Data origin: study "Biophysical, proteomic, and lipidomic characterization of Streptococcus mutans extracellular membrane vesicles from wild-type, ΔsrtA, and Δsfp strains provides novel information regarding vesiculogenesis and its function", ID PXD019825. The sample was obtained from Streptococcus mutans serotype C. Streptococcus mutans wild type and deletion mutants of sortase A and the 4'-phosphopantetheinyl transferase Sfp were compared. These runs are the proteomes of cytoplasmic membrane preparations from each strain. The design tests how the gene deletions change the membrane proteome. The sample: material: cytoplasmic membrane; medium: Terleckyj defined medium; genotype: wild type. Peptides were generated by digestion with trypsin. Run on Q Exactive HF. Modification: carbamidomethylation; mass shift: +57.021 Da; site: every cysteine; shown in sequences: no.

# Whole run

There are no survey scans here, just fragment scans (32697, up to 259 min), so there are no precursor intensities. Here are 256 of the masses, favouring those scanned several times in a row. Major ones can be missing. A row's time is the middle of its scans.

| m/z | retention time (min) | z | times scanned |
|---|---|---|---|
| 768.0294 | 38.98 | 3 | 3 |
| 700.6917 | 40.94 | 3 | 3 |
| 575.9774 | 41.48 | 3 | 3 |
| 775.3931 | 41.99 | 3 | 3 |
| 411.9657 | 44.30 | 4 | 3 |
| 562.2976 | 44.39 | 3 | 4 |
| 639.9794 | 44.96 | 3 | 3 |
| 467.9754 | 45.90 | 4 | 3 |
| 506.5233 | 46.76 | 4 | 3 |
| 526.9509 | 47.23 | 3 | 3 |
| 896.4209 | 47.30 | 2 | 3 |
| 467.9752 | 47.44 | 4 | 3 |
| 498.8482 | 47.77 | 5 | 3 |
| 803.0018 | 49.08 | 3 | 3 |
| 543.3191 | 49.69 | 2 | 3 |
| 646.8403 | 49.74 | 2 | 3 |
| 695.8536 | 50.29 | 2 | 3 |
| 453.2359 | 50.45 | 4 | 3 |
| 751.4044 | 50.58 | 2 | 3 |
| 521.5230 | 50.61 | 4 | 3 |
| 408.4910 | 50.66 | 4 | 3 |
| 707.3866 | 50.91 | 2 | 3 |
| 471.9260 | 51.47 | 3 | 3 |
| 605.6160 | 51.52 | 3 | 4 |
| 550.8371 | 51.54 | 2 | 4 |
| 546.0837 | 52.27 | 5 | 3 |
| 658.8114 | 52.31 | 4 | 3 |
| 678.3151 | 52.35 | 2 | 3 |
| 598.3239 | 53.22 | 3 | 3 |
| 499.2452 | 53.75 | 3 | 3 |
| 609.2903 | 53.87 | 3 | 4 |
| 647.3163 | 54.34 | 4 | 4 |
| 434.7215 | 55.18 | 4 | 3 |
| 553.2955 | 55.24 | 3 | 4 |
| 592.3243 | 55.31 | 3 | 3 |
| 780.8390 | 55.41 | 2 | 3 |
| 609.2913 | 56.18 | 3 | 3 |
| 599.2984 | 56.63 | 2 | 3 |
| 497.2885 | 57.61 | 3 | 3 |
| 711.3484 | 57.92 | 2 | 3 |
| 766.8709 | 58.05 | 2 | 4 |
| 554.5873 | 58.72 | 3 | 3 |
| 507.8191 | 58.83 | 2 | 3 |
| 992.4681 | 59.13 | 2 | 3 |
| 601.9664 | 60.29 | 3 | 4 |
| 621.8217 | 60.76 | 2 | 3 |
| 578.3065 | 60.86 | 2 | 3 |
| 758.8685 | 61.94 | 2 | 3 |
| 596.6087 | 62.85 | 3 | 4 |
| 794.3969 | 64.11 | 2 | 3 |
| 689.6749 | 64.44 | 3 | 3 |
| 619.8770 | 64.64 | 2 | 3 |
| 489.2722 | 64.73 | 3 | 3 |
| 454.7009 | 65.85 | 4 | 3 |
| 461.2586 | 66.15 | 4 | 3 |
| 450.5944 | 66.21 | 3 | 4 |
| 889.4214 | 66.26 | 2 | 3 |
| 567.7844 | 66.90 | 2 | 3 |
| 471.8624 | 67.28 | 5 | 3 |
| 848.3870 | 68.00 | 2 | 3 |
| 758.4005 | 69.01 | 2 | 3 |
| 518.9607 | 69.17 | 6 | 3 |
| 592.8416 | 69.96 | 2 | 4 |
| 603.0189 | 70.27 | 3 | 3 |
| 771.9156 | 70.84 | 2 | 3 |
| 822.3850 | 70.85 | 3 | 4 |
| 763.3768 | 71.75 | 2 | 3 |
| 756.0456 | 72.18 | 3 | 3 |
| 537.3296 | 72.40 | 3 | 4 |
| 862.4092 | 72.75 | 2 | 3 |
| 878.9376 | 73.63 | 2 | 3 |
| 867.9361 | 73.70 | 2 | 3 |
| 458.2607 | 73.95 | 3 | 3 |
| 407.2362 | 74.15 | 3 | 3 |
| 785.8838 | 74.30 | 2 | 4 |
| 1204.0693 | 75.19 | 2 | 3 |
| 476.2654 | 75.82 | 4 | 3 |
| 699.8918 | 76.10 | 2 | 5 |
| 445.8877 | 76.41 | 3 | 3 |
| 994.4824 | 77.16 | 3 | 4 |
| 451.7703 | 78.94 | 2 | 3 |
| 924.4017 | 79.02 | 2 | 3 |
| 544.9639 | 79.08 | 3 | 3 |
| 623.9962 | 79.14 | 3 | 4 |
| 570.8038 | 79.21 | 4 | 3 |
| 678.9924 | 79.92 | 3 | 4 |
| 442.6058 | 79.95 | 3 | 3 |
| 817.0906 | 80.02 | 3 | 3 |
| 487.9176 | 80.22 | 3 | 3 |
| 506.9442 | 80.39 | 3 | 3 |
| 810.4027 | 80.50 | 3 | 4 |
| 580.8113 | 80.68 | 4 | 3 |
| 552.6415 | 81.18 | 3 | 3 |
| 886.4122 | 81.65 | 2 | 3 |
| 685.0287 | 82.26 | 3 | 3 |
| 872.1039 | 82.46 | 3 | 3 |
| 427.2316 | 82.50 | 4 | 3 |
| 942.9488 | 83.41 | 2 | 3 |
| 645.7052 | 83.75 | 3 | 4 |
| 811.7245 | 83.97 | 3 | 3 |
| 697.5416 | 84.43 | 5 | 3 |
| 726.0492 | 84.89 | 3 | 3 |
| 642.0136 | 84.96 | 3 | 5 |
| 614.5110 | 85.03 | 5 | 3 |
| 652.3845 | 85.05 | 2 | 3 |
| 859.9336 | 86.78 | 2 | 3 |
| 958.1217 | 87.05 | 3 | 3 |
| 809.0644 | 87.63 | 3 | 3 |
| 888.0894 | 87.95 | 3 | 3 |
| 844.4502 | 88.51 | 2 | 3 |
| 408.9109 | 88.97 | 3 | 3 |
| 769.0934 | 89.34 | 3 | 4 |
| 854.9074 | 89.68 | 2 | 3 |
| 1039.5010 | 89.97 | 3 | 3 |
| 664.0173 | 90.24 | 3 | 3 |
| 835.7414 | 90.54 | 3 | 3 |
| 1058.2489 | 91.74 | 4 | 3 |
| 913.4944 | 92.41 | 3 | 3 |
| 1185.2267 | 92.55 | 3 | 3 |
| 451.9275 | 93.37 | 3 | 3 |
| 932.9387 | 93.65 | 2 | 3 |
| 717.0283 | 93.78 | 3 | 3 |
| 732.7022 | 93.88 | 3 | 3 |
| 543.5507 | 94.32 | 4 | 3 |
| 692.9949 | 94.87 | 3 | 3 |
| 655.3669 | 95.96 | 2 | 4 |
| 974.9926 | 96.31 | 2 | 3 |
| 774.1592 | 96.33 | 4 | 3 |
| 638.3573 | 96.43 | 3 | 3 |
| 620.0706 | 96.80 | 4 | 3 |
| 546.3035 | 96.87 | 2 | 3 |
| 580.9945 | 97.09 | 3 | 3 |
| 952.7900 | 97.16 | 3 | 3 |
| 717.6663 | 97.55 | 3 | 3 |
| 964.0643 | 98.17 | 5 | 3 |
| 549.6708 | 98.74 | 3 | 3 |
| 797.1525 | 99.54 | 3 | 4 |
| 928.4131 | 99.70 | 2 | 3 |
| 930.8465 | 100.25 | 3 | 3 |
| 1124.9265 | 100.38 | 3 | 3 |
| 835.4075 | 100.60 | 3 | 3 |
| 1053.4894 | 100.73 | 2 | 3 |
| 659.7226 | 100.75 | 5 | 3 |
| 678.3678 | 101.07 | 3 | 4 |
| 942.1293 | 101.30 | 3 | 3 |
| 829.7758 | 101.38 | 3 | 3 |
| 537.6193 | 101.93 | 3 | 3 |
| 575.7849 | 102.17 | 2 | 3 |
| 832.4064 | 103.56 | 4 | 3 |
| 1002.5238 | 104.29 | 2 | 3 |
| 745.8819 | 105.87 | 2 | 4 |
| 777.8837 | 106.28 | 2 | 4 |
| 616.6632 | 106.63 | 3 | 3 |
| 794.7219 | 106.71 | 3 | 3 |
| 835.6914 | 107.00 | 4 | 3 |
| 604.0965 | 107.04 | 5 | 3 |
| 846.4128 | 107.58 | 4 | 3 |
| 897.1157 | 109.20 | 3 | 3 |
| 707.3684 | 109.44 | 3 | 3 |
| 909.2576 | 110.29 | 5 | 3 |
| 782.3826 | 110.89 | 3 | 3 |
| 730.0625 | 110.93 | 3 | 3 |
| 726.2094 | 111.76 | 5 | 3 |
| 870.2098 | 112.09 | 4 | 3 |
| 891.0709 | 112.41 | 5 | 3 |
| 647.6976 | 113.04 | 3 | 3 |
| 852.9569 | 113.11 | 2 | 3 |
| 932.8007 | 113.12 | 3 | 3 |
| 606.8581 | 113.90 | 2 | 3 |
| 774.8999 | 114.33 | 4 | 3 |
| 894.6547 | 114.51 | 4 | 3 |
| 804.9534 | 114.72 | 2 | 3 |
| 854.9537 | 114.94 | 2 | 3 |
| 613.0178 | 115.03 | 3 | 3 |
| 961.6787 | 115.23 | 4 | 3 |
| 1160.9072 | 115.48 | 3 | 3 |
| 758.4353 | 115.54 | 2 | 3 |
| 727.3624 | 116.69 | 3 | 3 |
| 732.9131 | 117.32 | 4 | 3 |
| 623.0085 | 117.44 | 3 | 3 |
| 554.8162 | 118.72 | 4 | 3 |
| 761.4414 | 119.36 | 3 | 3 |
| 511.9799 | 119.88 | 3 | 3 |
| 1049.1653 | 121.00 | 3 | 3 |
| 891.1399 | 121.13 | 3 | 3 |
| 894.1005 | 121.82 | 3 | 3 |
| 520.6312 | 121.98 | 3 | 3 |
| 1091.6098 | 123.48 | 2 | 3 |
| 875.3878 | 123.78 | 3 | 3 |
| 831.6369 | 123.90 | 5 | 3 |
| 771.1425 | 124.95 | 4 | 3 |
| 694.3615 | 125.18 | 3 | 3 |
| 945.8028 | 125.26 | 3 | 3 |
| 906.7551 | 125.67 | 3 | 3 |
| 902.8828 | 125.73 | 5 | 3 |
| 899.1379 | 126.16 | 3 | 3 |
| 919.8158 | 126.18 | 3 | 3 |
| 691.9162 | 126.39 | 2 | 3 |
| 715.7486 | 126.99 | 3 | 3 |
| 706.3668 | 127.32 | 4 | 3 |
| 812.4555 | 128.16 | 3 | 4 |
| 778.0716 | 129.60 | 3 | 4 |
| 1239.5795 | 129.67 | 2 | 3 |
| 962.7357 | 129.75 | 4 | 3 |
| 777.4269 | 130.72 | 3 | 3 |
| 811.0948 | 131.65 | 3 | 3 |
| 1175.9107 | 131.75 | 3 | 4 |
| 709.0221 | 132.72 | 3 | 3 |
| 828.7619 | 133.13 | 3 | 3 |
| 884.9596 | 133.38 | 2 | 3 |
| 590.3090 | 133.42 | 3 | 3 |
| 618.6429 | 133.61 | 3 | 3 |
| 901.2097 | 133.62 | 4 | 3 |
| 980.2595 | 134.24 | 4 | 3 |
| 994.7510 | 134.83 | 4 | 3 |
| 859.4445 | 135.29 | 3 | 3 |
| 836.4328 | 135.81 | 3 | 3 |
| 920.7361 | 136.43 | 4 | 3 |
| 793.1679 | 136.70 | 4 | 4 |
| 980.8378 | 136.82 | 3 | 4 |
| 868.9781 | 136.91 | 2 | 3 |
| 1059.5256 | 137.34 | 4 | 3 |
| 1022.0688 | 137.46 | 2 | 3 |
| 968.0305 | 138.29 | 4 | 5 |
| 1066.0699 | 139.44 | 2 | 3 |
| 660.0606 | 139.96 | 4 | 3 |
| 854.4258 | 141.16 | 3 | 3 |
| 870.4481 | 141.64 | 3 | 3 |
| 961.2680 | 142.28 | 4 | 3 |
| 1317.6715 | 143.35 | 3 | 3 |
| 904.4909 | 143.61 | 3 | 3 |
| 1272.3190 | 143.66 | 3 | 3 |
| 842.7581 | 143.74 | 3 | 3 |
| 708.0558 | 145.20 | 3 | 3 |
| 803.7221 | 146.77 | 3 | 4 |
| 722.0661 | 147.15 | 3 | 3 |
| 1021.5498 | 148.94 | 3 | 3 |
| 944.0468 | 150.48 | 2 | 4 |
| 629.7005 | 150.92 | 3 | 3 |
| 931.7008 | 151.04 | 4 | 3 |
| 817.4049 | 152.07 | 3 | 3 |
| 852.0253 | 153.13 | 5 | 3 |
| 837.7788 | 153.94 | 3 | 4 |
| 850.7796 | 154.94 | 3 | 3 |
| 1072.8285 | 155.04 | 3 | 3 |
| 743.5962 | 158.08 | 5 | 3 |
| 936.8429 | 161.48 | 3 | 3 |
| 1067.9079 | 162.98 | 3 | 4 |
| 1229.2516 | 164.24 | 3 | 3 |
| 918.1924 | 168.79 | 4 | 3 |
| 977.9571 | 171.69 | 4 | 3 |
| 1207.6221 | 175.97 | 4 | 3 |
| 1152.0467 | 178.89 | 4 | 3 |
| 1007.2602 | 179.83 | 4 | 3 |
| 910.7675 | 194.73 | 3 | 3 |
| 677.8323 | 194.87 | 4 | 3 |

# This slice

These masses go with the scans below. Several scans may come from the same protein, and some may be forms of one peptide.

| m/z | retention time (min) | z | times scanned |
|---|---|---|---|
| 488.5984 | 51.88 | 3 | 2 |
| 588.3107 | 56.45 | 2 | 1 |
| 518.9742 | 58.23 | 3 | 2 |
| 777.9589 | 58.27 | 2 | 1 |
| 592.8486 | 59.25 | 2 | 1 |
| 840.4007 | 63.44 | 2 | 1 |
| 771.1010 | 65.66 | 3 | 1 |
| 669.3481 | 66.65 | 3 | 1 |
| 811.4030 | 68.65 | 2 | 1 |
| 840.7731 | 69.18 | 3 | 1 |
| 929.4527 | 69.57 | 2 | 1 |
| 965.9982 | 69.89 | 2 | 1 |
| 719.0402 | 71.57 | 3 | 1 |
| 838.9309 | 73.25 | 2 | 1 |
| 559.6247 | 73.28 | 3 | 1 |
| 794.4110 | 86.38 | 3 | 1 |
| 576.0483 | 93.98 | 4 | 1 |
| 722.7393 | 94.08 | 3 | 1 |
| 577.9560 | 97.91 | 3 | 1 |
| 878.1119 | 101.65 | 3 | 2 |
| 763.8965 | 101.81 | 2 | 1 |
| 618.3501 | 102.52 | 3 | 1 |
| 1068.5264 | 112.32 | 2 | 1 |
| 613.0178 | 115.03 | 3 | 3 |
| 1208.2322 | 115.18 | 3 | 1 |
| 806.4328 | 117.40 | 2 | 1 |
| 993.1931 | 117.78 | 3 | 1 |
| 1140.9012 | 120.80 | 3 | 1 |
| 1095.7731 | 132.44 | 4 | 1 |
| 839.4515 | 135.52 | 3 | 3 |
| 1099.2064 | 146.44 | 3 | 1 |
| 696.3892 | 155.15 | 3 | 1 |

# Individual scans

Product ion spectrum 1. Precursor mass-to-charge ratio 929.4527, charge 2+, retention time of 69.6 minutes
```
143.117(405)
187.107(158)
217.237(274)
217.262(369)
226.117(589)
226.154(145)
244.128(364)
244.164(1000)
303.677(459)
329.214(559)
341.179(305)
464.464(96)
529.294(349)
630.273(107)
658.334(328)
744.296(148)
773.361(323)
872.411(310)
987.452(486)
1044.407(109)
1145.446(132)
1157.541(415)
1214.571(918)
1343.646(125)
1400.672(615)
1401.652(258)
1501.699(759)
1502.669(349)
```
Marked peaks: y2 = 244.164, y5 = 529.294, y6 = 658.334, y7 = 773.361, y9 = 987.452, y11 = 1157.541, y12 = 1214.571, y13 = 1343.646, y14 = 1400.672, y15 = 1501.699, b2 = 187.107, b3 = 244.128, y2-H2O = 226.154, b3-H2O = 226.117
Possible peptides:
1. VSGITGEGGIDVDEGDIPK (prob. 90%)
Source protein: PTS system sucrose-specific EIIBCA component (bglP, Q8DUF2)

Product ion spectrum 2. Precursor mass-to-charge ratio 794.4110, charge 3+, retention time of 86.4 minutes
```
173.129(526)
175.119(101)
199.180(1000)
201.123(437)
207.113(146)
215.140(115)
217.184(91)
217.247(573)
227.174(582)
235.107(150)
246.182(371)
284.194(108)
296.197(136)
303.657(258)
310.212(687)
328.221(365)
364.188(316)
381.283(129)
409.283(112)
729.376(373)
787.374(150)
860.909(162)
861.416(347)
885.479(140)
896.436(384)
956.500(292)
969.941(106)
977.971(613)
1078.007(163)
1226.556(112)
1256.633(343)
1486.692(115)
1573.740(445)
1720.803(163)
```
Marked peaks: y2 = 246.182, y6 = 729.376, y7 = 885.479, y8 = 956.500, y10 = 1256.633, y12 = 1486.692, y13 = 1573.740, y13++ = 787.374, y14 = 1720.803, y14++ = 860.909, y15++ = 896.436, y16++ = 977.971, y18++ = 1078.007, b2 = 227.174, b3 = 328.221, b3-H2O = 310.212, b4-H2O = 409.283, a2 = 199.180, int(TV-CO) = 173.129, int(TV) = 201.123, int(YA-CO) = 207.113, int(LT) = 215.140, int(YA) = 235.107
Possible peptides:
1. ILTVYAFSTENWARPQEEVK (prob. 99%)
Source protein: Isoprenyl transferase (uppS, Q8DSJ7)

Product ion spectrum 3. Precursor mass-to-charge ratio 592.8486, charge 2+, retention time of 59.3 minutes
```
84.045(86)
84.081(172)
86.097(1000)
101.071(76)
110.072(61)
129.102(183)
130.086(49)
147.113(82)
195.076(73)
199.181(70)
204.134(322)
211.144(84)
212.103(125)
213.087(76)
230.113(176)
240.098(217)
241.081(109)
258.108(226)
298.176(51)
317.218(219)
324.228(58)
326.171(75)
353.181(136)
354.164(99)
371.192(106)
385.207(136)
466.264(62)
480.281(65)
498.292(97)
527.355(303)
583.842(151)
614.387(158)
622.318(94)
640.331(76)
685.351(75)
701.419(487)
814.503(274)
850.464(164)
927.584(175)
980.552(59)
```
Marked peaks: y1 = 147.113, y2 = 204.134, y3 = 317.218, y5 = 527.355, y6 = 614.387, y7 = 701.419, y8 = 814.503, y9 = 927.584, b2 = 258.108, b3 = 371.192, y1-H2O = 129.102, y1-NH3 = 130.086, b2-H2O = 240.098, b2-NH3 = 241.081, b3-H2O = 353.181, b3-NH3 = 354.164, b4-H2O = 466.264, b6-H2O = 640.331, b8-H2O = 850.464, a1 = 101.071, a2 = 230.113, precursor-H2O++ = 583.842, int(PL) = 211.144, int(SPL) = 298.176, int(PLI) = 324.228, int(ISSP) = 385.207, E-H2O immonium = 84.045, K-NH3 immonium = 84.081, L/I immonium = 86.097
Possible peptides:
1. QEIISSPLIGK (prob. 99%)
Source protein: PTS system sucrose-specific EIIBCA component (bglP, Q8DUF2)

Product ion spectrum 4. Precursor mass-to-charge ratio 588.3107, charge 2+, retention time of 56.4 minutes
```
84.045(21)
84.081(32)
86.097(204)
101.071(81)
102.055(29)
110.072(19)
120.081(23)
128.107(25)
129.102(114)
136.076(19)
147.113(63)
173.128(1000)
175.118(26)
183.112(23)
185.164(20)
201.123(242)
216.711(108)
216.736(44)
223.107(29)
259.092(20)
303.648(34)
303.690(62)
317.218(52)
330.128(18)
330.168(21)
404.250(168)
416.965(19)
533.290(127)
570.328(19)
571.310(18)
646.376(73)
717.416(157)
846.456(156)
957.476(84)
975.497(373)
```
Marked peaks: y1 = 147.113, y3 = 317.218, y4 = 404.250, y5 = 533.290, y6 = 646.376, y7 = 717.416, y8 = 846.456, y9 = 975.497, b2 = 201.123, b3 = 330.168, y1-H2O = 129.102, b2-H2O = 183.112, a2 = 173.128, int(EE) = 259.092, int(EEA) = 330.128, E-H2O immonium = 84.045, K-NH3 immonium = 84.081, L/I immonium = 86.097, E immonium = 102.055
Possible peptides:
1. TVEEAIESGLK (prob. 99%)
Source protein: RNA-binding protein KhpB (khpB, Q8DVX2)

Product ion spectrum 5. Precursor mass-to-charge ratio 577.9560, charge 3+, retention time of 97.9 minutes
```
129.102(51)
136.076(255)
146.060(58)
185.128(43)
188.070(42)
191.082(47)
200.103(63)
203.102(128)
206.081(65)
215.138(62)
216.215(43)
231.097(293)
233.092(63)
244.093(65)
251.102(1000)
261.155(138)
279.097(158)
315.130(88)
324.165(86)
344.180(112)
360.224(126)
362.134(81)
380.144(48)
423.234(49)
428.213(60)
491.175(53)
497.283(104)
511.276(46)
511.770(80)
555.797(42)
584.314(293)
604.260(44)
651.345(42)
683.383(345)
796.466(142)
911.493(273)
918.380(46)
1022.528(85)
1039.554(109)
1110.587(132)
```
Marked peaks: y3 = 261.155, y4 = 360.224, y5 = 497.283, y6 = 584.314, y7 = 683.383, y8 = 796.466, y9 = 911.493, y10 = 1039.554, y11 = 1110.587, y11++ = 555.797, b2 = 279.097, b3 = 380.144, y1-H2O = 129.102, y10-NH3 = 1022.528, y10-H2O++ = 511.276, y10-NH3++ = 511.770, b3-H2O = 362.134, b4-H2O = 491.175, b5-H2O = 604.260, b8-H2O = 918.380, a2 = 251.102, int(LA) = 185.128, int(AQ) = 200.103, int(TE-CO) = 203.102, int(TE) = 231.097, int(QD) = 244.093, int(AQD) = 315.130, int(VSH) = 324.165, int(TEL) = 344.180, int(VSHV) = 423.234, int(LAQD) = 428.213, Y immonium = 136.076
Possible peptides:
1. DYTELAQDIVSHVGGK (prob. 99%)
Source protein: PTS system sucrose-specific EIIBCA component (bglP, Q8DUF2)

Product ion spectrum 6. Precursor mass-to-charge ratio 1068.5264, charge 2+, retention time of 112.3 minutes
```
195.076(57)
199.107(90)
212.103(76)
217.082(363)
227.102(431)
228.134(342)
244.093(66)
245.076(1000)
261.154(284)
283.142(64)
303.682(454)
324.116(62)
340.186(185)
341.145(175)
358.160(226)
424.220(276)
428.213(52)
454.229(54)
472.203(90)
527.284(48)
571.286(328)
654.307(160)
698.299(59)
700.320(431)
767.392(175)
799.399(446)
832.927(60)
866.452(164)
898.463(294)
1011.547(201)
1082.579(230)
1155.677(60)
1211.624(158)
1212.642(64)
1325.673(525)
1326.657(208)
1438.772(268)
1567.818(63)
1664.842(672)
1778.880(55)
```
Marked peaks: y2 = 261.154, y3 = 424.220, y4 = 571.286, y5 = 700.320, y6 = 799.399, y7 = 898.463, y8 = 1011.547, y9 = 1082.579, y10 = 1211.624, y11 = 1325.673, y12 = 1438.772, y13 = 1567.818, y14 = 1664.842, y14++ = 832.927, y15 = 1778.880, b2 = 245.076, b3 = 358.160, b4 = 472.203, b6 = 698.299, a2 = 217.082, int(PE-CO) = 199.107, int(NP) = 212.103, int(PE) = 227.102, int(IN) = 228.134, int(NE) = 244.093, int(PEI) = 340.186, int(NPE) = 341.145, int(INEA) = 428.213, int(EINP) = 454.229, int(PEINEA) = 654.307
Possible peptides:
1. DEINPEINEALVVEFYNK (prob. 99%)
Source protein: Small ribosomal subunit protein uS4 (rpsD, P59133)

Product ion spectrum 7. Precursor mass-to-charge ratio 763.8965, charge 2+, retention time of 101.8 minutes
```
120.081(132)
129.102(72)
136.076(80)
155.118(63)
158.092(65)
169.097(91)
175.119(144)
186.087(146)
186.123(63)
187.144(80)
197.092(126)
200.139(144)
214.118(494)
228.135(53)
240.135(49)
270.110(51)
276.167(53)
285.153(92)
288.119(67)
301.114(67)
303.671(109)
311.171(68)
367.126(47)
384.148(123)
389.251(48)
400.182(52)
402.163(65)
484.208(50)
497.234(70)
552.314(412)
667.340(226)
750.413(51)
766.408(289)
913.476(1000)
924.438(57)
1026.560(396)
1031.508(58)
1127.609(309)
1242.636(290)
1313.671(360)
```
Marked peaks: y1 = 175.119, y2 = 276.167, y3 = 389.251, y4 = 552.314, y5 = 667.340, y6 = 766.408, y7 = 913.476, y8 = 1026.560, y9 = 1127.609, y10 = 1242.636, y11 = 1313.671, b2 = 214.118, b3 = 285.153, b4 = 400.182, y1-NH3 = 158.092, b2-NH3 = 197.092, b5-NH3 = 484.208, a2 = 186.123, int(NA) = 186.087, int(ADT-H2O) = 270.110, int(ADT) = 288.119, int(NAD) = 301.114, int(NADT) = 402.163, F immonium = 120.081, Y immonium = 136.076
Possible peptides:
1. VNADTIFVDYLTR (prob. 99%)
Source protein: Phosphoesterase (SMU_1716c, Q8DSQ7)

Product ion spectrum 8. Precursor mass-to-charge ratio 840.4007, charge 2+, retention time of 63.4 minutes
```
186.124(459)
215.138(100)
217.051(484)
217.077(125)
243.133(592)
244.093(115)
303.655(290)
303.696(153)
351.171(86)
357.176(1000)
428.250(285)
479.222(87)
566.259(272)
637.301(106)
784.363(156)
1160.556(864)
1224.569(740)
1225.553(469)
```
Marked peaks: y3 = 351.171, y5 = 479.222, y6 = 566.259, y7 = 637.301, y8 = 784.363, y12 = 1224.569, b2 = 243.133, b3 = 357.176, y2-H2O = 186.124, y12-CH4SO = 1160.556, a2 = 215.138, int(EN) = 244.093
Possible peptides:
1. LENVPDEVFASGAM(ox)GK (prob. 99%)
Source protein: PTS system sucrose-specific EIIBCA component (bglP, Q8DUF2)

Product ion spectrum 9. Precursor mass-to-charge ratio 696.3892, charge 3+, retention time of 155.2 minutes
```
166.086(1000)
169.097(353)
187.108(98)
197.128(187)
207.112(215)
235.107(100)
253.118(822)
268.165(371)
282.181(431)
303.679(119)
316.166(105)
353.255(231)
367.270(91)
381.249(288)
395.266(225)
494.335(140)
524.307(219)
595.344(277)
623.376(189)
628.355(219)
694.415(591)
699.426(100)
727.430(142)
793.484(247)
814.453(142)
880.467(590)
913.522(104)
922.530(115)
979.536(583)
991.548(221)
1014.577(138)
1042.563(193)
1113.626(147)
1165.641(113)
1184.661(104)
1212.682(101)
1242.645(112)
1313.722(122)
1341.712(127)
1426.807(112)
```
Marked peaks: y1 = 166.086, y2 = 253.118, y8 = 880.467, y9 = 979.536, y11 = 1165.641, b2 = 197.128, b3 = 268.165, b4 = 381.249, b5 = 494.335, b6 = 623.376, b7 = 694.415, b8 = 793.484, b9 = 922.530, y2-H2O = 235.107, b10-H2O = 991.548, a4 = 353.255, int(PA) = 169.097, int(SV) = 187.108, int(PAI) = 282.181, int(PAF) = 316.166, int(PAIL) = 395.266, int(PAILE) = 524.307, int(PAILEA) = 595.344
Possible peptides:
1. VPAILEAVESVVGRPAFVSF (prob. 99%)
Source protein: Small ribosomal subunit protein uS4 (rpsD, P59133)

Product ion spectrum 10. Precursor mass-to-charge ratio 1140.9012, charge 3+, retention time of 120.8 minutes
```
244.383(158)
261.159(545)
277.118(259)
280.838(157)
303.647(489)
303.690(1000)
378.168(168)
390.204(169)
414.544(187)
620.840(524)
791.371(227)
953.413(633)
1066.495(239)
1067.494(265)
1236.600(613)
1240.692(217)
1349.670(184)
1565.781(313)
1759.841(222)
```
Marked peaks: y7 = 953.413, y8 = 1066.495, y10 = 1236.600, y11 = 1349.670, y13 = 1565.781, y15 = 1759.841, b2 = 261.159, b3 = 390.204, int(FE) = 277.118, y8 isotope = 1067.494
Possible peptides:
1. IFETTTAQILDEVAQGHSEIGIIYMNQQNR picked at isotope +1 (prob. 55%)
Source protein: LysR family transcriptional regulator (IGS65_003870, A0AAX1K538), if the peptide is right

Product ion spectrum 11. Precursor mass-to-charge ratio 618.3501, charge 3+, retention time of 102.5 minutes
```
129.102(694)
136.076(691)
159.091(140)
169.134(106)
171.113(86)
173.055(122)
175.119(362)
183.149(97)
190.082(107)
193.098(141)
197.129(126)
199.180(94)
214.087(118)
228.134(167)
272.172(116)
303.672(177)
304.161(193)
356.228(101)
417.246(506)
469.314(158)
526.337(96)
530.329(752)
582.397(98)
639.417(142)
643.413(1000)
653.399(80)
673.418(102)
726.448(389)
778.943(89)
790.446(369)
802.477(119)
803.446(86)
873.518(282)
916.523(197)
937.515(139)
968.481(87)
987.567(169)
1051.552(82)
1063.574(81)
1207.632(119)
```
Marked peaks: y1 = 175.119, y2 = 304.161, y3 = 417.246, y4 = 530.329, y5 = 643.413, y6 = 790.446, y7 = 937.515, y8 = 1051.552, b4 = 356.228, b5 = 469.314, b6 = 582.397, b7 = 639.417, b8 = 802.477, b9 = 916.523, y6-CH4SO = 726.448, y7-CH4SO = 873.518, int(GI) = 171.113, int(GGI) = 228.134, Y immonium = 136.076
Possible peptides:
1. IKGGILGYNFM(ox)LLLER (prob. 98%)
Source protein: Small ribosomal subunit protein uS4 (rpsD, P59133)

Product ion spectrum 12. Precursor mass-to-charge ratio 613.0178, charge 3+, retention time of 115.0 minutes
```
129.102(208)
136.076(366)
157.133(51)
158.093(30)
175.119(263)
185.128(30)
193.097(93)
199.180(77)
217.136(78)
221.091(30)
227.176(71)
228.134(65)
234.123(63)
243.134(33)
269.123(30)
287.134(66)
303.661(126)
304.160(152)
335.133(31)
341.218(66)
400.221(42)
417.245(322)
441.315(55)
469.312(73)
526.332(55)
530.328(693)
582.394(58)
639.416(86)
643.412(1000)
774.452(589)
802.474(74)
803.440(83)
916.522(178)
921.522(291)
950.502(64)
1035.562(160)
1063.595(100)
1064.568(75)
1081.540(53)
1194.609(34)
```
Compared with scan 11, this peptide measures about 16.00 Da lighter. Recurring here: that scan's b7, b8, b9, y1, y2, y3, y4 and y5. Shifted by that mass: that scan's y6 to 774.452, y7 to 921.522, y8 to 1035.562.
Marked peaks: y1 = 175.119, y2 = 304.160, y3 = 417.245, y4 = 530.328, y5 = 643.412, y6 = 774.452, y7 = 921.522, y8 = 1035.562, b5 = 469.312, b6 = 582.394, b7 = 639.416, b8 = 802.474, b9 = 916.522, b10 = 1063.595, y1-NH3 = 158.093, y2-NH3 = 287.134, y3-NH3 = 400.221, a5 = 441.315, int(GY-CO) = 193.097, int(IL-CO) = 199.180, int(GY) = 221.091, int(IL) = 227.176, int(GGI) = 228.134, int(LE) = 243.134, int(GYN) = 335.133, int(GGIL) = 341.218, Y immonium = 136.076
Possible peptides:
1. IKGGILGYNFMLLLER (prob. 98%)
Source protein: Small ribosomal subunit protein uS4 (rpsD, P59133)

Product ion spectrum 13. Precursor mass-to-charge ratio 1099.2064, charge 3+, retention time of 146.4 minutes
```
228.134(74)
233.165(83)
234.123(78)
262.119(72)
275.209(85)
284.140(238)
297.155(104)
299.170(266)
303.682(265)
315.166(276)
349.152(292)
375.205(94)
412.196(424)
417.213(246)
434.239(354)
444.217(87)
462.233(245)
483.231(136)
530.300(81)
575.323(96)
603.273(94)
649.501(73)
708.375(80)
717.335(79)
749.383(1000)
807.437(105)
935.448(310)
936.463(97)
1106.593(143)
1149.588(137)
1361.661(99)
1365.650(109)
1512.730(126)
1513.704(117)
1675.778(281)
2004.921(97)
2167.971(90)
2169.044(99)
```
Marked peaks: y2 = 275.209, y6 = 749.383, y7 = 935.448, y9 = 1149.588, y11 = 1365.650, y12 = 1512.730, y13 = 1675.778, y16 = 2004.921, b3 = 315.166, b4 = 462.233, b5 = 575.323, b3-H2O = 297.155, b4-H2O = 444.217, b12-NH3 = 1361.661, a4 = 434.239, int(NF-CO) = 234.123, int(NF) = 262.119, int(PW) = 284.140, int(SNF) = 349.152, int(PWQ) = 412.196, int(PWQA) = 483.231, int(PDFDK) = 603.273, int(PWQAAY) = 717.335
Possible peptides:
1. LSNFLPWQAAYSELYFTDTLWPDFDKK (prob. 90%)
Source protein: Isoprenyl transferase (uppS, Q8DSJ7)

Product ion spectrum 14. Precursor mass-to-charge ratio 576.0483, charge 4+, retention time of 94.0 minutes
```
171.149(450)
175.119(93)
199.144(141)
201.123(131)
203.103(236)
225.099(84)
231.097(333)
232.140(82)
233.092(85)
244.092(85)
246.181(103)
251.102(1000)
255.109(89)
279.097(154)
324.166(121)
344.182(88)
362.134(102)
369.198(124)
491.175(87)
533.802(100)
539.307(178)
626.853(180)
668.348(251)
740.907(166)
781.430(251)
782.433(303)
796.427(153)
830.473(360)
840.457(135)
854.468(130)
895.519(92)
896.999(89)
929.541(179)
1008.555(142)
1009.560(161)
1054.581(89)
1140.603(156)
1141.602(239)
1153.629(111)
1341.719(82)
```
Against scan 5, the neutral mass is about 569.32 Da heavier. The peaks in common include scan 5's b2. Shifted by that mass, divided by the ion's charge: scan 5's y3 to 830.473 (y8 here), y4 to 929.541 (y9 here), y6 to 1153.629 (y11 here), y11++ to 840.457 (y16++ here).
Marked peaks: y2 = 246.181, y8 = 830.473, y9 = 929.541, y10++ = 533.802, y11 = 1153.629, y12++ = 626.853, y14++ = 740.907, y16++ = 840.457, y17++ = 896.999, b2 = 279.097, y15-NH3++ = 796.427, b3-H2O = 362.134, b4-H2O = 491.175, a2 = 251.102, int(TE-CO) = 203.103, int(SH) = 225.099, int(TE) = 231.097, int(QD) = 244.092, int(VSH) = 324.166, int(TEL) = 344.182
Possible peptides:
1. DYTELAQDIVSHVGGKDNIVK (prob. 99%)
Source protein: PTS system sucrose-specific EIIBCA component (bglP, Q8DUF2)
Probably co-isolated: VVGQSIMNIIEGIHGR, 3+, precursor 574.98. Ions: y1 = 175.119, b2 = 199.144, y2 = 232.140, y3 = 369.198, y5 = 539.307, y6 = 668.348, y7 = 781.430, y9 = 1008.555

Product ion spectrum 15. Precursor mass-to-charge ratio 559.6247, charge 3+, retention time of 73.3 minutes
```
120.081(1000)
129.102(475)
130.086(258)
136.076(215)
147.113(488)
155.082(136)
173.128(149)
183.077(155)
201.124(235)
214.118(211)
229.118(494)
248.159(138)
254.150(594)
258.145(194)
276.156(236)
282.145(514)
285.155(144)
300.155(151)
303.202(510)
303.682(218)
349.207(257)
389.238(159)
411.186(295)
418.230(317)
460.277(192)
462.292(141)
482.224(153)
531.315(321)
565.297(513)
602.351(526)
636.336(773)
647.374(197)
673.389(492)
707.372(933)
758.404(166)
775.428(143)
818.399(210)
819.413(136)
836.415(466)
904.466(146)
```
Marked peaks: y1 = 147.113, y2 = 248.159, y3 = 349.207, y4 = 462.292, y6 = 647.374, y7 = 775.428, y8 = 904.466, b2 = 201.124, y1-H2O = 129.102, y1-NH3 = 130.086, y7-NH3 = 758.404, b3-H2O = 254.150, a2 = 173.128
Possible peptides:
1. ISAQEMLEQNALTTK (prob. 99%)
Source protein: RNA-binding protein KhpB (khpB, Q8DVX2)

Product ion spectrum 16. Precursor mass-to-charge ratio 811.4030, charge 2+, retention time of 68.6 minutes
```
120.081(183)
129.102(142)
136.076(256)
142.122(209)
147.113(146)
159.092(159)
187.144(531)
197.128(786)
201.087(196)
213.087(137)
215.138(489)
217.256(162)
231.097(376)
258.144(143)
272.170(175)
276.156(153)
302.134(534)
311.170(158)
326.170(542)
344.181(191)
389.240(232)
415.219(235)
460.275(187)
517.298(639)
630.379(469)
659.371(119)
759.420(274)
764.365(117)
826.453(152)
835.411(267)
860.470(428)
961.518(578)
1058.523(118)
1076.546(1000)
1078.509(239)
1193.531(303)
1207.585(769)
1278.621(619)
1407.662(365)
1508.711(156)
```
Marked peaks: y1 = 147.113, y2 = 276.156, y3 = 389.240, y4 = 460.275, y5 = 517.298, y6 = 630.379, y7 = 759.420, y8 = 860.470, y9 = 961.518, y10 = 1076.546, y11 = 1207.585, y12 = 1278.621, y13 = 1407.662, y14 = 1508.711, b2 = 215.138, b3 = 344.181, b4 = 415.219, y1-H2O = 129.102, y2-H2O = 258.144, b2-H2O = 197.128, b3-H2O = 326.170, a2 = 187.144, int(EA) = 201.087, int(TE-H2O) = 213.087, int(TE) = 231.097, int(TEA) = 302.134
Possible peptides:
1. ITEAMDTTELGALEK (prob. 75%)

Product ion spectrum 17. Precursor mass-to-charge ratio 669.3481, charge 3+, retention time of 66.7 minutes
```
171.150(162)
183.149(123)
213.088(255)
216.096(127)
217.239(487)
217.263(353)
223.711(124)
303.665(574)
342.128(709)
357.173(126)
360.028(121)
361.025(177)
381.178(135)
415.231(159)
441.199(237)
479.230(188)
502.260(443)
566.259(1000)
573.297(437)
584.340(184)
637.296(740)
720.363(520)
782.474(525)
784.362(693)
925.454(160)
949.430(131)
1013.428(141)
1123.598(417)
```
Relative to scan 8, the neutral mass is about 326.24 Da heavier. The peaks in common include scan 8's y5, y6, y7 and y8.
Marked peaks: y5 = 479.230, y6 = 566.259, y7 = 637.296, y8 = 784.362, b7 = 782.474, b10 = 1123.598, y5-CH4SO = 415.231, y6-CH4SO = 502.260, y7-CH4SO = 573.297, y8-CH4SO = 720.363, a2 = 171.150, int(ASG) = 216.096, int(PDE) = 342.128, int(VPDE) = 441.199
Possible peptides:
1. VVKLENVPDEVFASGAM(ox)GK (prob. 90%)
Source protein: PTS system sucrose-specific EIIBCA component (bglP, Q8DUF2)

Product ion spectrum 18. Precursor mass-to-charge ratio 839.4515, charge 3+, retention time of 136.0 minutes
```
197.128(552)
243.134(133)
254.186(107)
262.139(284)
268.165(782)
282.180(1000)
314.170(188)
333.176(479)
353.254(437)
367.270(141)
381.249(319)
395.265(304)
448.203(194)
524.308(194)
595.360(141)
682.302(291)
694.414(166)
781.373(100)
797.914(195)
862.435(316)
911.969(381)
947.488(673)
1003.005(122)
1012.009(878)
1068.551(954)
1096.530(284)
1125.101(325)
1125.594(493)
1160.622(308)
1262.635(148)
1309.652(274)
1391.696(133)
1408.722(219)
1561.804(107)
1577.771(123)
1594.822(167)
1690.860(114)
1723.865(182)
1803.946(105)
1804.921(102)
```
Against scan 9, this peptide measures about 429.19 Da heavier. Shared peaks include that scan's b2, b3, b4 and b7. Moved by the same mass: that scan's y2 to 682.302 (y6 here), y8 to 1309.652 (y12 here), y9 to 1408.722 (y13 here), y11 to 1594.822 (y15 here).
Marked peaks: y2 = 262.139, y3 = 333.176, y4 = 448.203, y6 = 682.302, y7 = 781.373, y10 = 1096.530, y12 = 1309.652, y13 = 1408.722, y15 = 1594.822, y15++ = 797.914, y16 = 1723.865, y16++ = 862.435, y17++ = 911.969, y18++ = 947.488, y19++ = 1012.009, y20++ = 1068.551, y21++ = 1125.101, y22++ = 1160.622, b2 = 197.128, b3 = 268.165, b4 = 381.249, b7 = 694.414, y13-NH3 = 1391.696, y17-H2O = 1804.921, y19-H2O++ = 1003.005, a4 = 353.254, int(LE) = 243.134, int(PAI) = 282.180, int(LEA) = 314.170, int(PAIL) = 395.265, int(PAILE) = 524.308, y21++ isotope = 1125.594
Possible peptides:
1. VPAILEAVESVVGRPAFVSFDADK (prob. 99%)
Source protein: Small ribosomal subunit protein uS4 (rpsD, P59133)

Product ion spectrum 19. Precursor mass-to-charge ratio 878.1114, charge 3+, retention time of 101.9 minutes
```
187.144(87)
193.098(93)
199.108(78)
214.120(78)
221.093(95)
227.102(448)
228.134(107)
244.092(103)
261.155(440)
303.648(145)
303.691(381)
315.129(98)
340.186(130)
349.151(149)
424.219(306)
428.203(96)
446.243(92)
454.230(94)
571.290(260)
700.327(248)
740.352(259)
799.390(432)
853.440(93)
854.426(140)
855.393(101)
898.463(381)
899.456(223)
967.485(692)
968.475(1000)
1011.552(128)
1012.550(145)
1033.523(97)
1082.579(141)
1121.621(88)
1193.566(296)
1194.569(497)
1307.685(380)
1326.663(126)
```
Against scan 6, the neutral mass is about 496.27 Da heavier. Recurring here: that scan's y2, y3, y4, y5, y6, y7, y8 and y9.
Marked peaks: y2 = 261.155, y3 = 424.219, y4 = 571.290, y5 = 700.327, y6 = 799.390, y7 = 898.463, y8 = 1011.552, y9 = 1082.579, y11 = 1326.663, b3 = 340.186, b6 = 740.352, b7 = 853.440, b8 = 967.485, b10 = 1193.566, int(PE-CO) = 199.108, int(PE) = 227.102, int(IN) = 228.134, int(EINP) = 454.230, y8 isotope = 1012.550
Possible peptides:
1. LPERDEINPEIN(deam)EALVVEFYNK (prob. 75%)
2. LPERDEIN(deam)PEINEALVVEFYNK (prob. 10%)
These differ only in where the modification sits.
Source protein: Small ribosomal subunit protein uS4 (rpsD, P59133)

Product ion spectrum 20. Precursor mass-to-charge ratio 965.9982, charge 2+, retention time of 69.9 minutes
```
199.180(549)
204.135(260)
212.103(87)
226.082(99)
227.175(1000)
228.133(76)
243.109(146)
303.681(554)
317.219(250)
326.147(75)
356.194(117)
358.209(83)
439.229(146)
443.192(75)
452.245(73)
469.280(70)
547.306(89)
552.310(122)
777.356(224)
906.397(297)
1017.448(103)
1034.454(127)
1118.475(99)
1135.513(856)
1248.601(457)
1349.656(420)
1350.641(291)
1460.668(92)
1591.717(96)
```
Marked peaks: y2 = 204.135, b10 = 1135.513, b11 = 1248.601
Possible peptides:
1. AKDYTELAQDIVSHVGGK (prob. 60%)
Source protein: PTS system sucrose-specific EIIBCA component (bglP, Q8DUF2), if the peptide is right

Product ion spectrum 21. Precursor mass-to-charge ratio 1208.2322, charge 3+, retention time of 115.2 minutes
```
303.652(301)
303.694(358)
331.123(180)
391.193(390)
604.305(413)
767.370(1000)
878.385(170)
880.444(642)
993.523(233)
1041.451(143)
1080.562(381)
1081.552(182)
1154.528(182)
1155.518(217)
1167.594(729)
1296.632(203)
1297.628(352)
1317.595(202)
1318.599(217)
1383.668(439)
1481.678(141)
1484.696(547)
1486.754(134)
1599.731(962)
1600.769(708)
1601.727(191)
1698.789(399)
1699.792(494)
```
Marked peaks: y3 = 391.193, y5 = 604.305, y6 = 767.370, y7 = 880.444, y8 = 993.523, y9 = 1080.562, y10 = 1167.594, y11 = 1296.632, y12 = 1383.668, y13 = 1484.696, y14 = 1599.731, y15 = 1698.789, b7 = 878.385, b8 = 1041.451, b9 = 1154.528, b10 = 1317.595, int(SEN) = 331.123, y11 isotope = 1297.628, b10 isotope = 1318.599, y15 isotope = 1699.792
Possible peptides:
1. FTQEKDEYLYYSENLVDTSESSLIYNVTDR picked at isotope +1 (prob. 95%)
Source protein: LysR family transcriptional regulator (IGS65_003870, A0AAX1K538)

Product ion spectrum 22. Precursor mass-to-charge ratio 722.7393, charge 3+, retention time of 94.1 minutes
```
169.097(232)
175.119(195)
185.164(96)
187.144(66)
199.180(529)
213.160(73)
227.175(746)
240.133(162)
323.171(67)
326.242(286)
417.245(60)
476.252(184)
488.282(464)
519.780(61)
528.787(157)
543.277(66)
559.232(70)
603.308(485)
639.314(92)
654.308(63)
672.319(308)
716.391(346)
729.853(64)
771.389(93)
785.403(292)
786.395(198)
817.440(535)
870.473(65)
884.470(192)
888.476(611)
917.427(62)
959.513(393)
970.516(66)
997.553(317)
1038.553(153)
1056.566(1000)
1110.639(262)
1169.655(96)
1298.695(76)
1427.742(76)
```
Marked peaks: y1 = 175.119, y3 = 417.245, y4 = 488.282, y5 = 603.308, y6 = 716.391, y7 = 817.440, y8 = 888.476, y9 = 959.513, y10 = 1056.566, y10++ = 528.787, y11 = 1169.655, y12 = 1298.695, y13 = 1427.742, y18++ = 970.516, b2 = 227.175, b3 = 326.242, b9 = 997.553, b10 = 1110.639, y8-H2O = 870.473, y10-H2O = 1038.553, y10-H2O++ = 519.780, a2 = 199.180, int(PA) = 169.097, int(LV-CO) = 185.164, int(LV) = 213.160, int(PAA) = 240.133
Possible peptides:
1. ILVIGDKEELPAATLDALER (prob. 99%)
Source protein: Isoprenyl transferase (uppS, Q8DSJ7)

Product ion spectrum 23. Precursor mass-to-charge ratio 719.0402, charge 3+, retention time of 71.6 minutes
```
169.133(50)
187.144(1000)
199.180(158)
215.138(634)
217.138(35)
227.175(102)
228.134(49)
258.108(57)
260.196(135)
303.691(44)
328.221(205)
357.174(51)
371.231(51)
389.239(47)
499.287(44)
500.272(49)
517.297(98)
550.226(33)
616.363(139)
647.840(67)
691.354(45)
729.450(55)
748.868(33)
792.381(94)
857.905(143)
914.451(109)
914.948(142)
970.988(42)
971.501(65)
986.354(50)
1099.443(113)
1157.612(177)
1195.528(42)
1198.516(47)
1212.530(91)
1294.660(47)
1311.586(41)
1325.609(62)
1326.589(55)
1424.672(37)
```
Marked peaks: y2 = 260.196, y3 = 389.239, y4 = 517.297, y5 = 616.363, y6 = 729.450, y10 = 1157.612, y11 = 1294.660, y11++ = 647.840, y12++ = 691.354, y13++ = 748.868, y14++ = 792.381, y15++ = 857.905, y16++ = 914.451, y17++ = 970.988, b2 = 215.138, b3 = 328.221, y3-H2O = 371.231, y4-H2O = 499.287, y4-NH3 = 500.272, a2 = 187.144, int(LI-CO) = 199.180, int(LI) = 227.175, int(VQ) = 228.134, int(QE) = 258.108, int(VQE) = 357.174, y16++ isotope = 914.948
Possible peptides:
1. TLIIMSDSHGDQQIVQEIK (prob. 99%)
Source protein: Phosphoesterase (SMU_1716c, Q8DSQ7)

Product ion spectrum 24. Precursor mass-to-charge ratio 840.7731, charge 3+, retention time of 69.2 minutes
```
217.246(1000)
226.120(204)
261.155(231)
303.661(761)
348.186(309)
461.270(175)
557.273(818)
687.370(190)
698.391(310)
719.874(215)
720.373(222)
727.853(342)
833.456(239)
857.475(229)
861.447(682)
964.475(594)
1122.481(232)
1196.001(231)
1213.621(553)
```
Marked peaks: y2 = 261.155, y3 = 348.186, y4 = 461.270, b8 = 698.391, b9 = 861.447, b11++ = 557.273, b14++ = 727.853, b18-H2O++ = 964.475, a9 = 833.456
Possible peptides:
1. RLSGGGAVYHDLNNLNYTIISNK picked at isotope +1 (prob. 90%)
Source protein: lipoate--protein ligase (lplA, Q8DWD3)

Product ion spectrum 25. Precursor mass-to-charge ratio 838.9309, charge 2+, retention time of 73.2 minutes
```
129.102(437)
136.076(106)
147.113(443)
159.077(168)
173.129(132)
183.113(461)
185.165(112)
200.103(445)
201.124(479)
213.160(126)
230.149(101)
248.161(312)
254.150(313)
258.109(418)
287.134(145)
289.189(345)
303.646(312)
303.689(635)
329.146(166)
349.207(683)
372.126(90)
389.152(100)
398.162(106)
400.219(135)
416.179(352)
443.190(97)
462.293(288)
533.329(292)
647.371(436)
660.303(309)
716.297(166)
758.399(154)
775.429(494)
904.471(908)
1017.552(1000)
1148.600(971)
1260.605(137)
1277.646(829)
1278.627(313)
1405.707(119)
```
Same neutral mass as scan 15, at another charge and at about the same time. Recurring here: that scan's b2, y1, y2, y3, y4, y6, y7 and y8.
Marked peaks: y1 = 147.113, y2 = 248.161, y3 = 349.207, y4 = 462.293, y5 = 533.329, y6 = 647.371, y7 = 775.429, y8 = 904.471, y9 = 1017.552, y10 = 1148.600, y11 = 1277.646, y12 = 1405.707, b2 = 201.124, b4 = 400.219, b6 = 660.303, y1-H2O = 129.102, y2-H2O = 230.149, y7-NH3 = 758.399, y11-NH3 = 1260.605, b2-H2O = 183.113, b3-H2O = 254.150, a2 = 173.129, int(SA) = 159.077, int(AQ) = 200.103, int(QE) = 258.109, int(SAQ) = 287.134, int(AQE) = 329.146, int(QEM) = 389.152, int(SAQE) = 416.179, int(EQNA) = 443.190
Possible peptides:
1. ISAQEMLEQNALTTK (prob. 99%)
Source protein: RNA-binding protein KhpB (khpB, Q8DVX2)

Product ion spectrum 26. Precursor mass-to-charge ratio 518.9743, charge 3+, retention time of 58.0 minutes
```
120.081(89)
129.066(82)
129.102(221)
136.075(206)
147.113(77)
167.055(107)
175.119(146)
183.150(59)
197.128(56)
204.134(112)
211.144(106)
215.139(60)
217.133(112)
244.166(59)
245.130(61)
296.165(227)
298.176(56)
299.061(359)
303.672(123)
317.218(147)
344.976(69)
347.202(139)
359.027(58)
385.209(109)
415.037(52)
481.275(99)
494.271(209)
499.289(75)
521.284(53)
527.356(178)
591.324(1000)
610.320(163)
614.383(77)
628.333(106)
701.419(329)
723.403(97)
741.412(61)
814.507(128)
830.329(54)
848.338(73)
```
Compared with scan 3, this peptide measures about 370.22 Da heavier. Recurring here: scan 3's y1, y2, y3, y5, y6, y7 and y8. Moved by the same mass: that scan's b2 to 628.333 (b5 here), b3 to 741.412 (b6 here).
Marked peaks: y1 = 147.113, y2 = 204.134, y3 = 317.218, y5 = 527.356, y6 = 614.383, y7 = 701.419, y8 = 814.507, b4 = 499.289, b5 = 628.333, b6 = 741.412, y1-H2O = 129.102, b4-H2O = 481.275, b5-H2O = 610.320, b6-H2O = 723.403, a2 = 215.139, int(SPL) = 298.176, int(ISSP) = 385.209
Possible peptides:
1. EIKQEIISSPLIGK (prob. 99%)
Source protein: PTS system sucrose-specific EIIBCA component (bglP, Q8DUF2)

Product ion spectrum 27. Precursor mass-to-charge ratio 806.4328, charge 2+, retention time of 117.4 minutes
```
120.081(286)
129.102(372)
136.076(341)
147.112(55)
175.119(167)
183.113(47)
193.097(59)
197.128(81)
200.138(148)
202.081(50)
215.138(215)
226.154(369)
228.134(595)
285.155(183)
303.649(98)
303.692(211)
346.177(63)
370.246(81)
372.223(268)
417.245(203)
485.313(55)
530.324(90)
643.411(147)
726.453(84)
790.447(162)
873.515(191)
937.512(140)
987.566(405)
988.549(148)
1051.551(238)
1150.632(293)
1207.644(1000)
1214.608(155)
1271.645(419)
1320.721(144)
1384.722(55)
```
Against scan 11, this peptide measures about 241.18 Da lighter. The peaks in common include that scan's y1, y3, y4, y5, y6, y7 and y8. Shifted by that mass: that scan's b5 to 228.134 (b3 here).
Marked peaks: y1 = 175.119, y3 = 417.245, y4 = 530.324, y5 = 643.411, y6 = 790.447, y7 = 937.512, y8 = 1051.551, y9 = 1214.608, y10 = 1271.645, y11 = 1384.722, b3 = 228.134, y6-CH4SO = 726.453, y7-CH4SO = 873.515, y10-CH4SO = 1207.644, y11-CH4SO = 1320.721, a3 = 200.138, F immonium = 120.081, Y immonium = 136.076
Possible peptides:
1. GGILGYNFM(ox)LLLER (prob. 99%)
Source protein: Small ribosomal subunit protein uS4 (rpsD, P59133)

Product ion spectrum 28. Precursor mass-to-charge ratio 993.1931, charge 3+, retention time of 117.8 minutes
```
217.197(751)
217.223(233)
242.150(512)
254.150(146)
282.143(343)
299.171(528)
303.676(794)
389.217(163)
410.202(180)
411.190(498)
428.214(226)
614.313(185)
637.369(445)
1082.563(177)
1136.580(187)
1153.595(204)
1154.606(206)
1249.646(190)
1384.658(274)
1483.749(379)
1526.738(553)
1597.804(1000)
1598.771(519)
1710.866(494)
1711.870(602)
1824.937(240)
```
Marked peaks: y5 = 637.369, y9 = 1082.563, y10 = 1153.595, y14 = 1526.738, y15 = 1597.804, y16 = 1710.866, b3 = 299.171, b4 = 428.214, b11 = 1154.606, b18 = 1824.937, b3-NH3 = 282.143, b4-H2O = 410.202, b4-NH3 = 411.190, b11-H2O = 1136.580, y16 isotope = 1711.870
Possible peptides:
1. QGLEILSENGLIIASTNAANMTVSQFKK (prob. 90%)
Source protein: Class I SAM-dependent rRNA methyltransferase (IGS65_004210, A0AAX1K4S4)

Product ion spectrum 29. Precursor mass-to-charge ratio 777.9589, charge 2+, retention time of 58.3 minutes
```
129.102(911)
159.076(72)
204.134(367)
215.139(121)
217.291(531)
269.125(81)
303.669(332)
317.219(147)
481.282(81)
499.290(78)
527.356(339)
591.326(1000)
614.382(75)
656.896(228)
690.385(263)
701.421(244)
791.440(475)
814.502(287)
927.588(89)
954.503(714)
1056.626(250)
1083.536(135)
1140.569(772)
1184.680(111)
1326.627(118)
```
The same neutral mass as scan 26, in a different charge state and at about the same time. Recurring here: that scan's b4, y2, y3, y5, y6, y7 and y8.
Marked peaks: y2 = 204.134, y3 = 317.219, y5 = 527.356, y6 = 614.382, y7 = 701.421, y8 = 814.502, y9 = 927.588, y10 = 1056.626, y11 = 1184.680, y12++ = 656.896, b4 = 499.290, y1-H2O = 129.102, b4-H2O = 481.282, a2 = 215.139
Possible peptides:
1. EIKQEIISSPLIGK (prob. 99%)
Source protein: PTS system sucrose-specific EIIBCA component (bglP, Q8DUF2)
Probably co-isolated: GATGEGEYTVPFTAR, 2+, precursor 778.37. Ions: y5 = 591.326, y7 = 791.440, y8 = 954.503, y10 = 1140.569, y12 = 1326.627

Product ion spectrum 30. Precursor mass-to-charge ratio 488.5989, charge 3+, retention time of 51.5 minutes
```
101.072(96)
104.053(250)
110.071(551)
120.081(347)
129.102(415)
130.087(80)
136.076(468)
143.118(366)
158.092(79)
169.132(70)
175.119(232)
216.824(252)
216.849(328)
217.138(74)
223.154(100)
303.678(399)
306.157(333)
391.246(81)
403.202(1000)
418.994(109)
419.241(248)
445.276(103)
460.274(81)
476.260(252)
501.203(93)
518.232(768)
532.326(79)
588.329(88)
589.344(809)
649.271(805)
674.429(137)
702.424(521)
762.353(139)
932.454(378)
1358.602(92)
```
Marked peaks: y1 = 175.119, y4 = 403.202, y5 = 518.232, y6 = 649.271, y7 = 762.353, y9 = 932.454, b4 = 419.241, b5 = 532.326, b6 = 589.344, b7 = 702.424, y1-NH3 = 158.092, y5-NH3 = 501.203, a4 = 391.246, a7 = 674.429, int(PAH) = 306.157, int(PAHIG) = 476.260, M immonium = 104.053, H immonium = 110.071
Possible peptides:
1. IPAHIGIIMDGNGR (prob. 99%)
Source protein: Isoprenyl transferase (uppS, Q8DSJ7)

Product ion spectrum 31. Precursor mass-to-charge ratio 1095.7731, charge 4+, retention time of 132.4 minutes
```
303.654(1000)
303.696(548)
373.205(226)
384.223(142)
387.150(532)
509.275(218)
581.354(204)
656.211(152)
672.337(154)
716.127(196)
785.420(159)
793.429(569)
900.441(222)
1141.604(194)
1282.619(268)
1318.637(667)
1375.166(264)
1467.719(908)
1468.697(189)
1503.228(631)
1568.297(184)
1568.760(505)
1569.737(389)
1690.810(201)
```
Marked peaks: no assignments
Possible peptides: no reliable match

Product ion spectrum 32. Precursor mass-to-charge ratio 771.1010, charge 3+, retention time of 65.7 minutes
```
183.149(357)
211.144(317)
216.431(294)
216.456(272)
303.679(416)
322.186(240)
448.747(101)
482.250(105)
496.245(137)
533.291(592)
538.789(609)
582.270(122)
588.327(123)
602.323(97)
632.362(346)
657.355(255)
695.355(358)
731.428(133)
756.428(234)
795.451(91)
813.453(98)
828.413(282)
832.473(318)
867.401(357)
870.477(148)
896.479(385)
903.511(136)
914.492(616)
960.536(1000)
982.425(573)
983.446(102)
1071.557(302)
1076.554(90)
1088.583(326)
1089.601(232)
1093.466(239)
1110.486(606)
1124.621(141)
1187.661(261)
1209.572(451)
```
Marked peaks: y5 = 588.327, b4-NH3 = 496.245
Possible peptides:
1. QQKQSLIGLISHYINQIAEK (prob. 55%)
Source protein: MutC (mutC, Q9FDN0), if the peptide is right
Probably co-isolated: LREEGKDYIVQDGDIMEFR, 3+, precursor 771.71. Ions: y2 = 322.186, y4 = 582.270, y5 = 695.355, y7 = 867.401, y8 = 982.425, y9 = 1110.486

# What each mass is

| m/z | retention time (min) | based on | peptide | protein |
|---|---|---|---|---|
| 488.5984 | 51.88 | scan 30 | IPAHIGIIMDGNGR | uppS |
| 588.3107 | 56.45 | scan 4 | TVEEAIESGLK | khpB |
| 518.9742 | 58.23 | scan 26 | EIKQEIISSPLIGK | bglP |
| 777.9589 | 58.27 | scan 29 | EIKQEIISSPLIGK | bglP |
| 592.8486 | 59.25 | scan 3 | QEIISSPLIGK | bglP |
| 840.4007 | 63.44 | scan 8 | LENVPDEVFASGAM(ox)GK | bglP |
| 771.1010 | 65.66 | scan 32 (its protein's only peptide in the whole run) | QQKQSLIGLISHYINQIAEK (uncertain) | mutC, if the peptide is right (rests on one peptide) |
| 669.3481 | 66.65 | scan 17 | VVKLENVPDEVFASGAM(ox)GK | bglP |
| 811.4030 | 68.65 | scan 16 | ITEAMDTTELGALEK (uncertain) | - |
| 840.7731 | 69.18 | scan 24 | RLSGGGAVYHDLNNLNYTIISNK picked at isotope +1 | lplA |
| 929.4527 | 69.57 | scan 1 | VSGITGEGGIDVDEGDIPK | bglP |
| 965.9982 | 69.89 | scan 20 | AKDYTELAQDIVSHVGGK (uncertain) | bglP, if the peptide is right |
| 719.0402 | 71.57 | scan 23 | TLIIMSDSHGDQQIVQEIK | Phosphoesterase (Q8DSQ7) |
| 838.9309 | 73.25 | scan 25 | ISAQEMLEQNALTTK | khpB |
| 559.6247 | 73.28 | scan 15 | ISAQEMLEQNALTTK | khpB |
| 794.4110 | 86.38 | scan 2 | ILTVYAFSTENWARPQEEVK | uppS |
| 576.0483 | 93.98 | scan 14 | DYTELAQDIVSHVGGKDNIVK | bglP |
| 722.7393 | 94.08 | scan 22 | ILVIGDKEELPAATLDALER | uppS |
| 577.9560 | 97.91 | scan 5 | DYTELAQDIVSHVGGK | bglP |
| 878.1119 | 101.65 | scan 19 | LPERDEINPEIN(deam)EALVVEFYNK (site uncertain) | rpsD |
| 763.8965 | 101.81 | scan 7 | VNADTIFVDYLTR | Phosphoesterase (Q8DSQ7) |
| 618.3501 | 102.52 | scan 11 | IKGGILGYNFM(ox)LLLER | rpsD |
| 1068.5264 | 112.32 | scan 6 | DEINPEINEALVVEFYNK | rpsD |
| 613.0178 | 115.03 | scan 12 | IKGGILGYNFMLLLER | rpsD |
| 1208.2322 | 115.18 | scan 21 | FTQEKDEYLYYSENLVDTSESSLIYNVTDR picked at isotope +1 | LysR family transcriptional regulator (A0AAX1K538) |
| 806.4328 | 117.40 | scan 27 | GGILGYNFM(ox)LLLER | rpsD |
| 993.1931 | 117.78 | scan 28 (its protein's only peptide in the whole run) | QGLEILSENGLIIASTNAANMTVSQFKK | Class I SAM-dependent rRNA methyltransferase (A0AAX1K4S4) (rests on one peptide) |
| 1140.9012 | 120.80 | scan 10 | IFETTTAQILDEVAQGHSEIGIIYMNQQNR picked at isotope +1 (uncertain) | LysR family transcriptional regulator (A0AAX1K538), if the peptide is right |
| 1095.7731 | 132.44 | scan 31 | not assigned | - |
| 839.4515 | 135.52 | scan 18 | VPAILEAVESVVGRPAFVSFDADK | rpsD |
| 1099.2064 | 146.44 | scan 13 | LSNFLPWQAAYSELYFTDTLWPDFDKK | uppS |
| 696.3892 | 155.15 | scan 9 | VPAILEAVESVVGRPAFVSF | rpsD |

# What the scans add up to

- Scans 1, 3, 5, 8, 14, 17, 26 and 29: 7 peptides of PTS system sucrose-specific EIIBCA component (bglP, Q8DUF2). These scans cover residues 4-24, 81-99 and 492-524 of its 644 residues. Scan 20 may belong here too.
- Scans 2, 13, 22 and 30: 4 peptides of Isoprenyl transferase (uppS, Q8DSJ7). These scans cover residues 16-29, 63-82, 106-125 and 204-230 of its 249 residues.
- Scans 4, 15 and 25: 2 peptides of RNA-binding protein KhpB (khpB, Q8DVX2). These scans cover residues 8-18 and 122-136 of its 322 residues.
- Scans 6, 9, 11, 12, 18, 19 and 27: 6 peptides of Small ribosomal subunit protein uS4 (rpsD, P59133). These scans cover residues 78-93, 149-172 and 180-201 of its 203 residues.
- Scans 7 and 23: 2 peptides of Phosphoesterase (SMU_1716c, Q8DSQ7). These scans cover residues 5-23 and 146-158 of its 172 residues.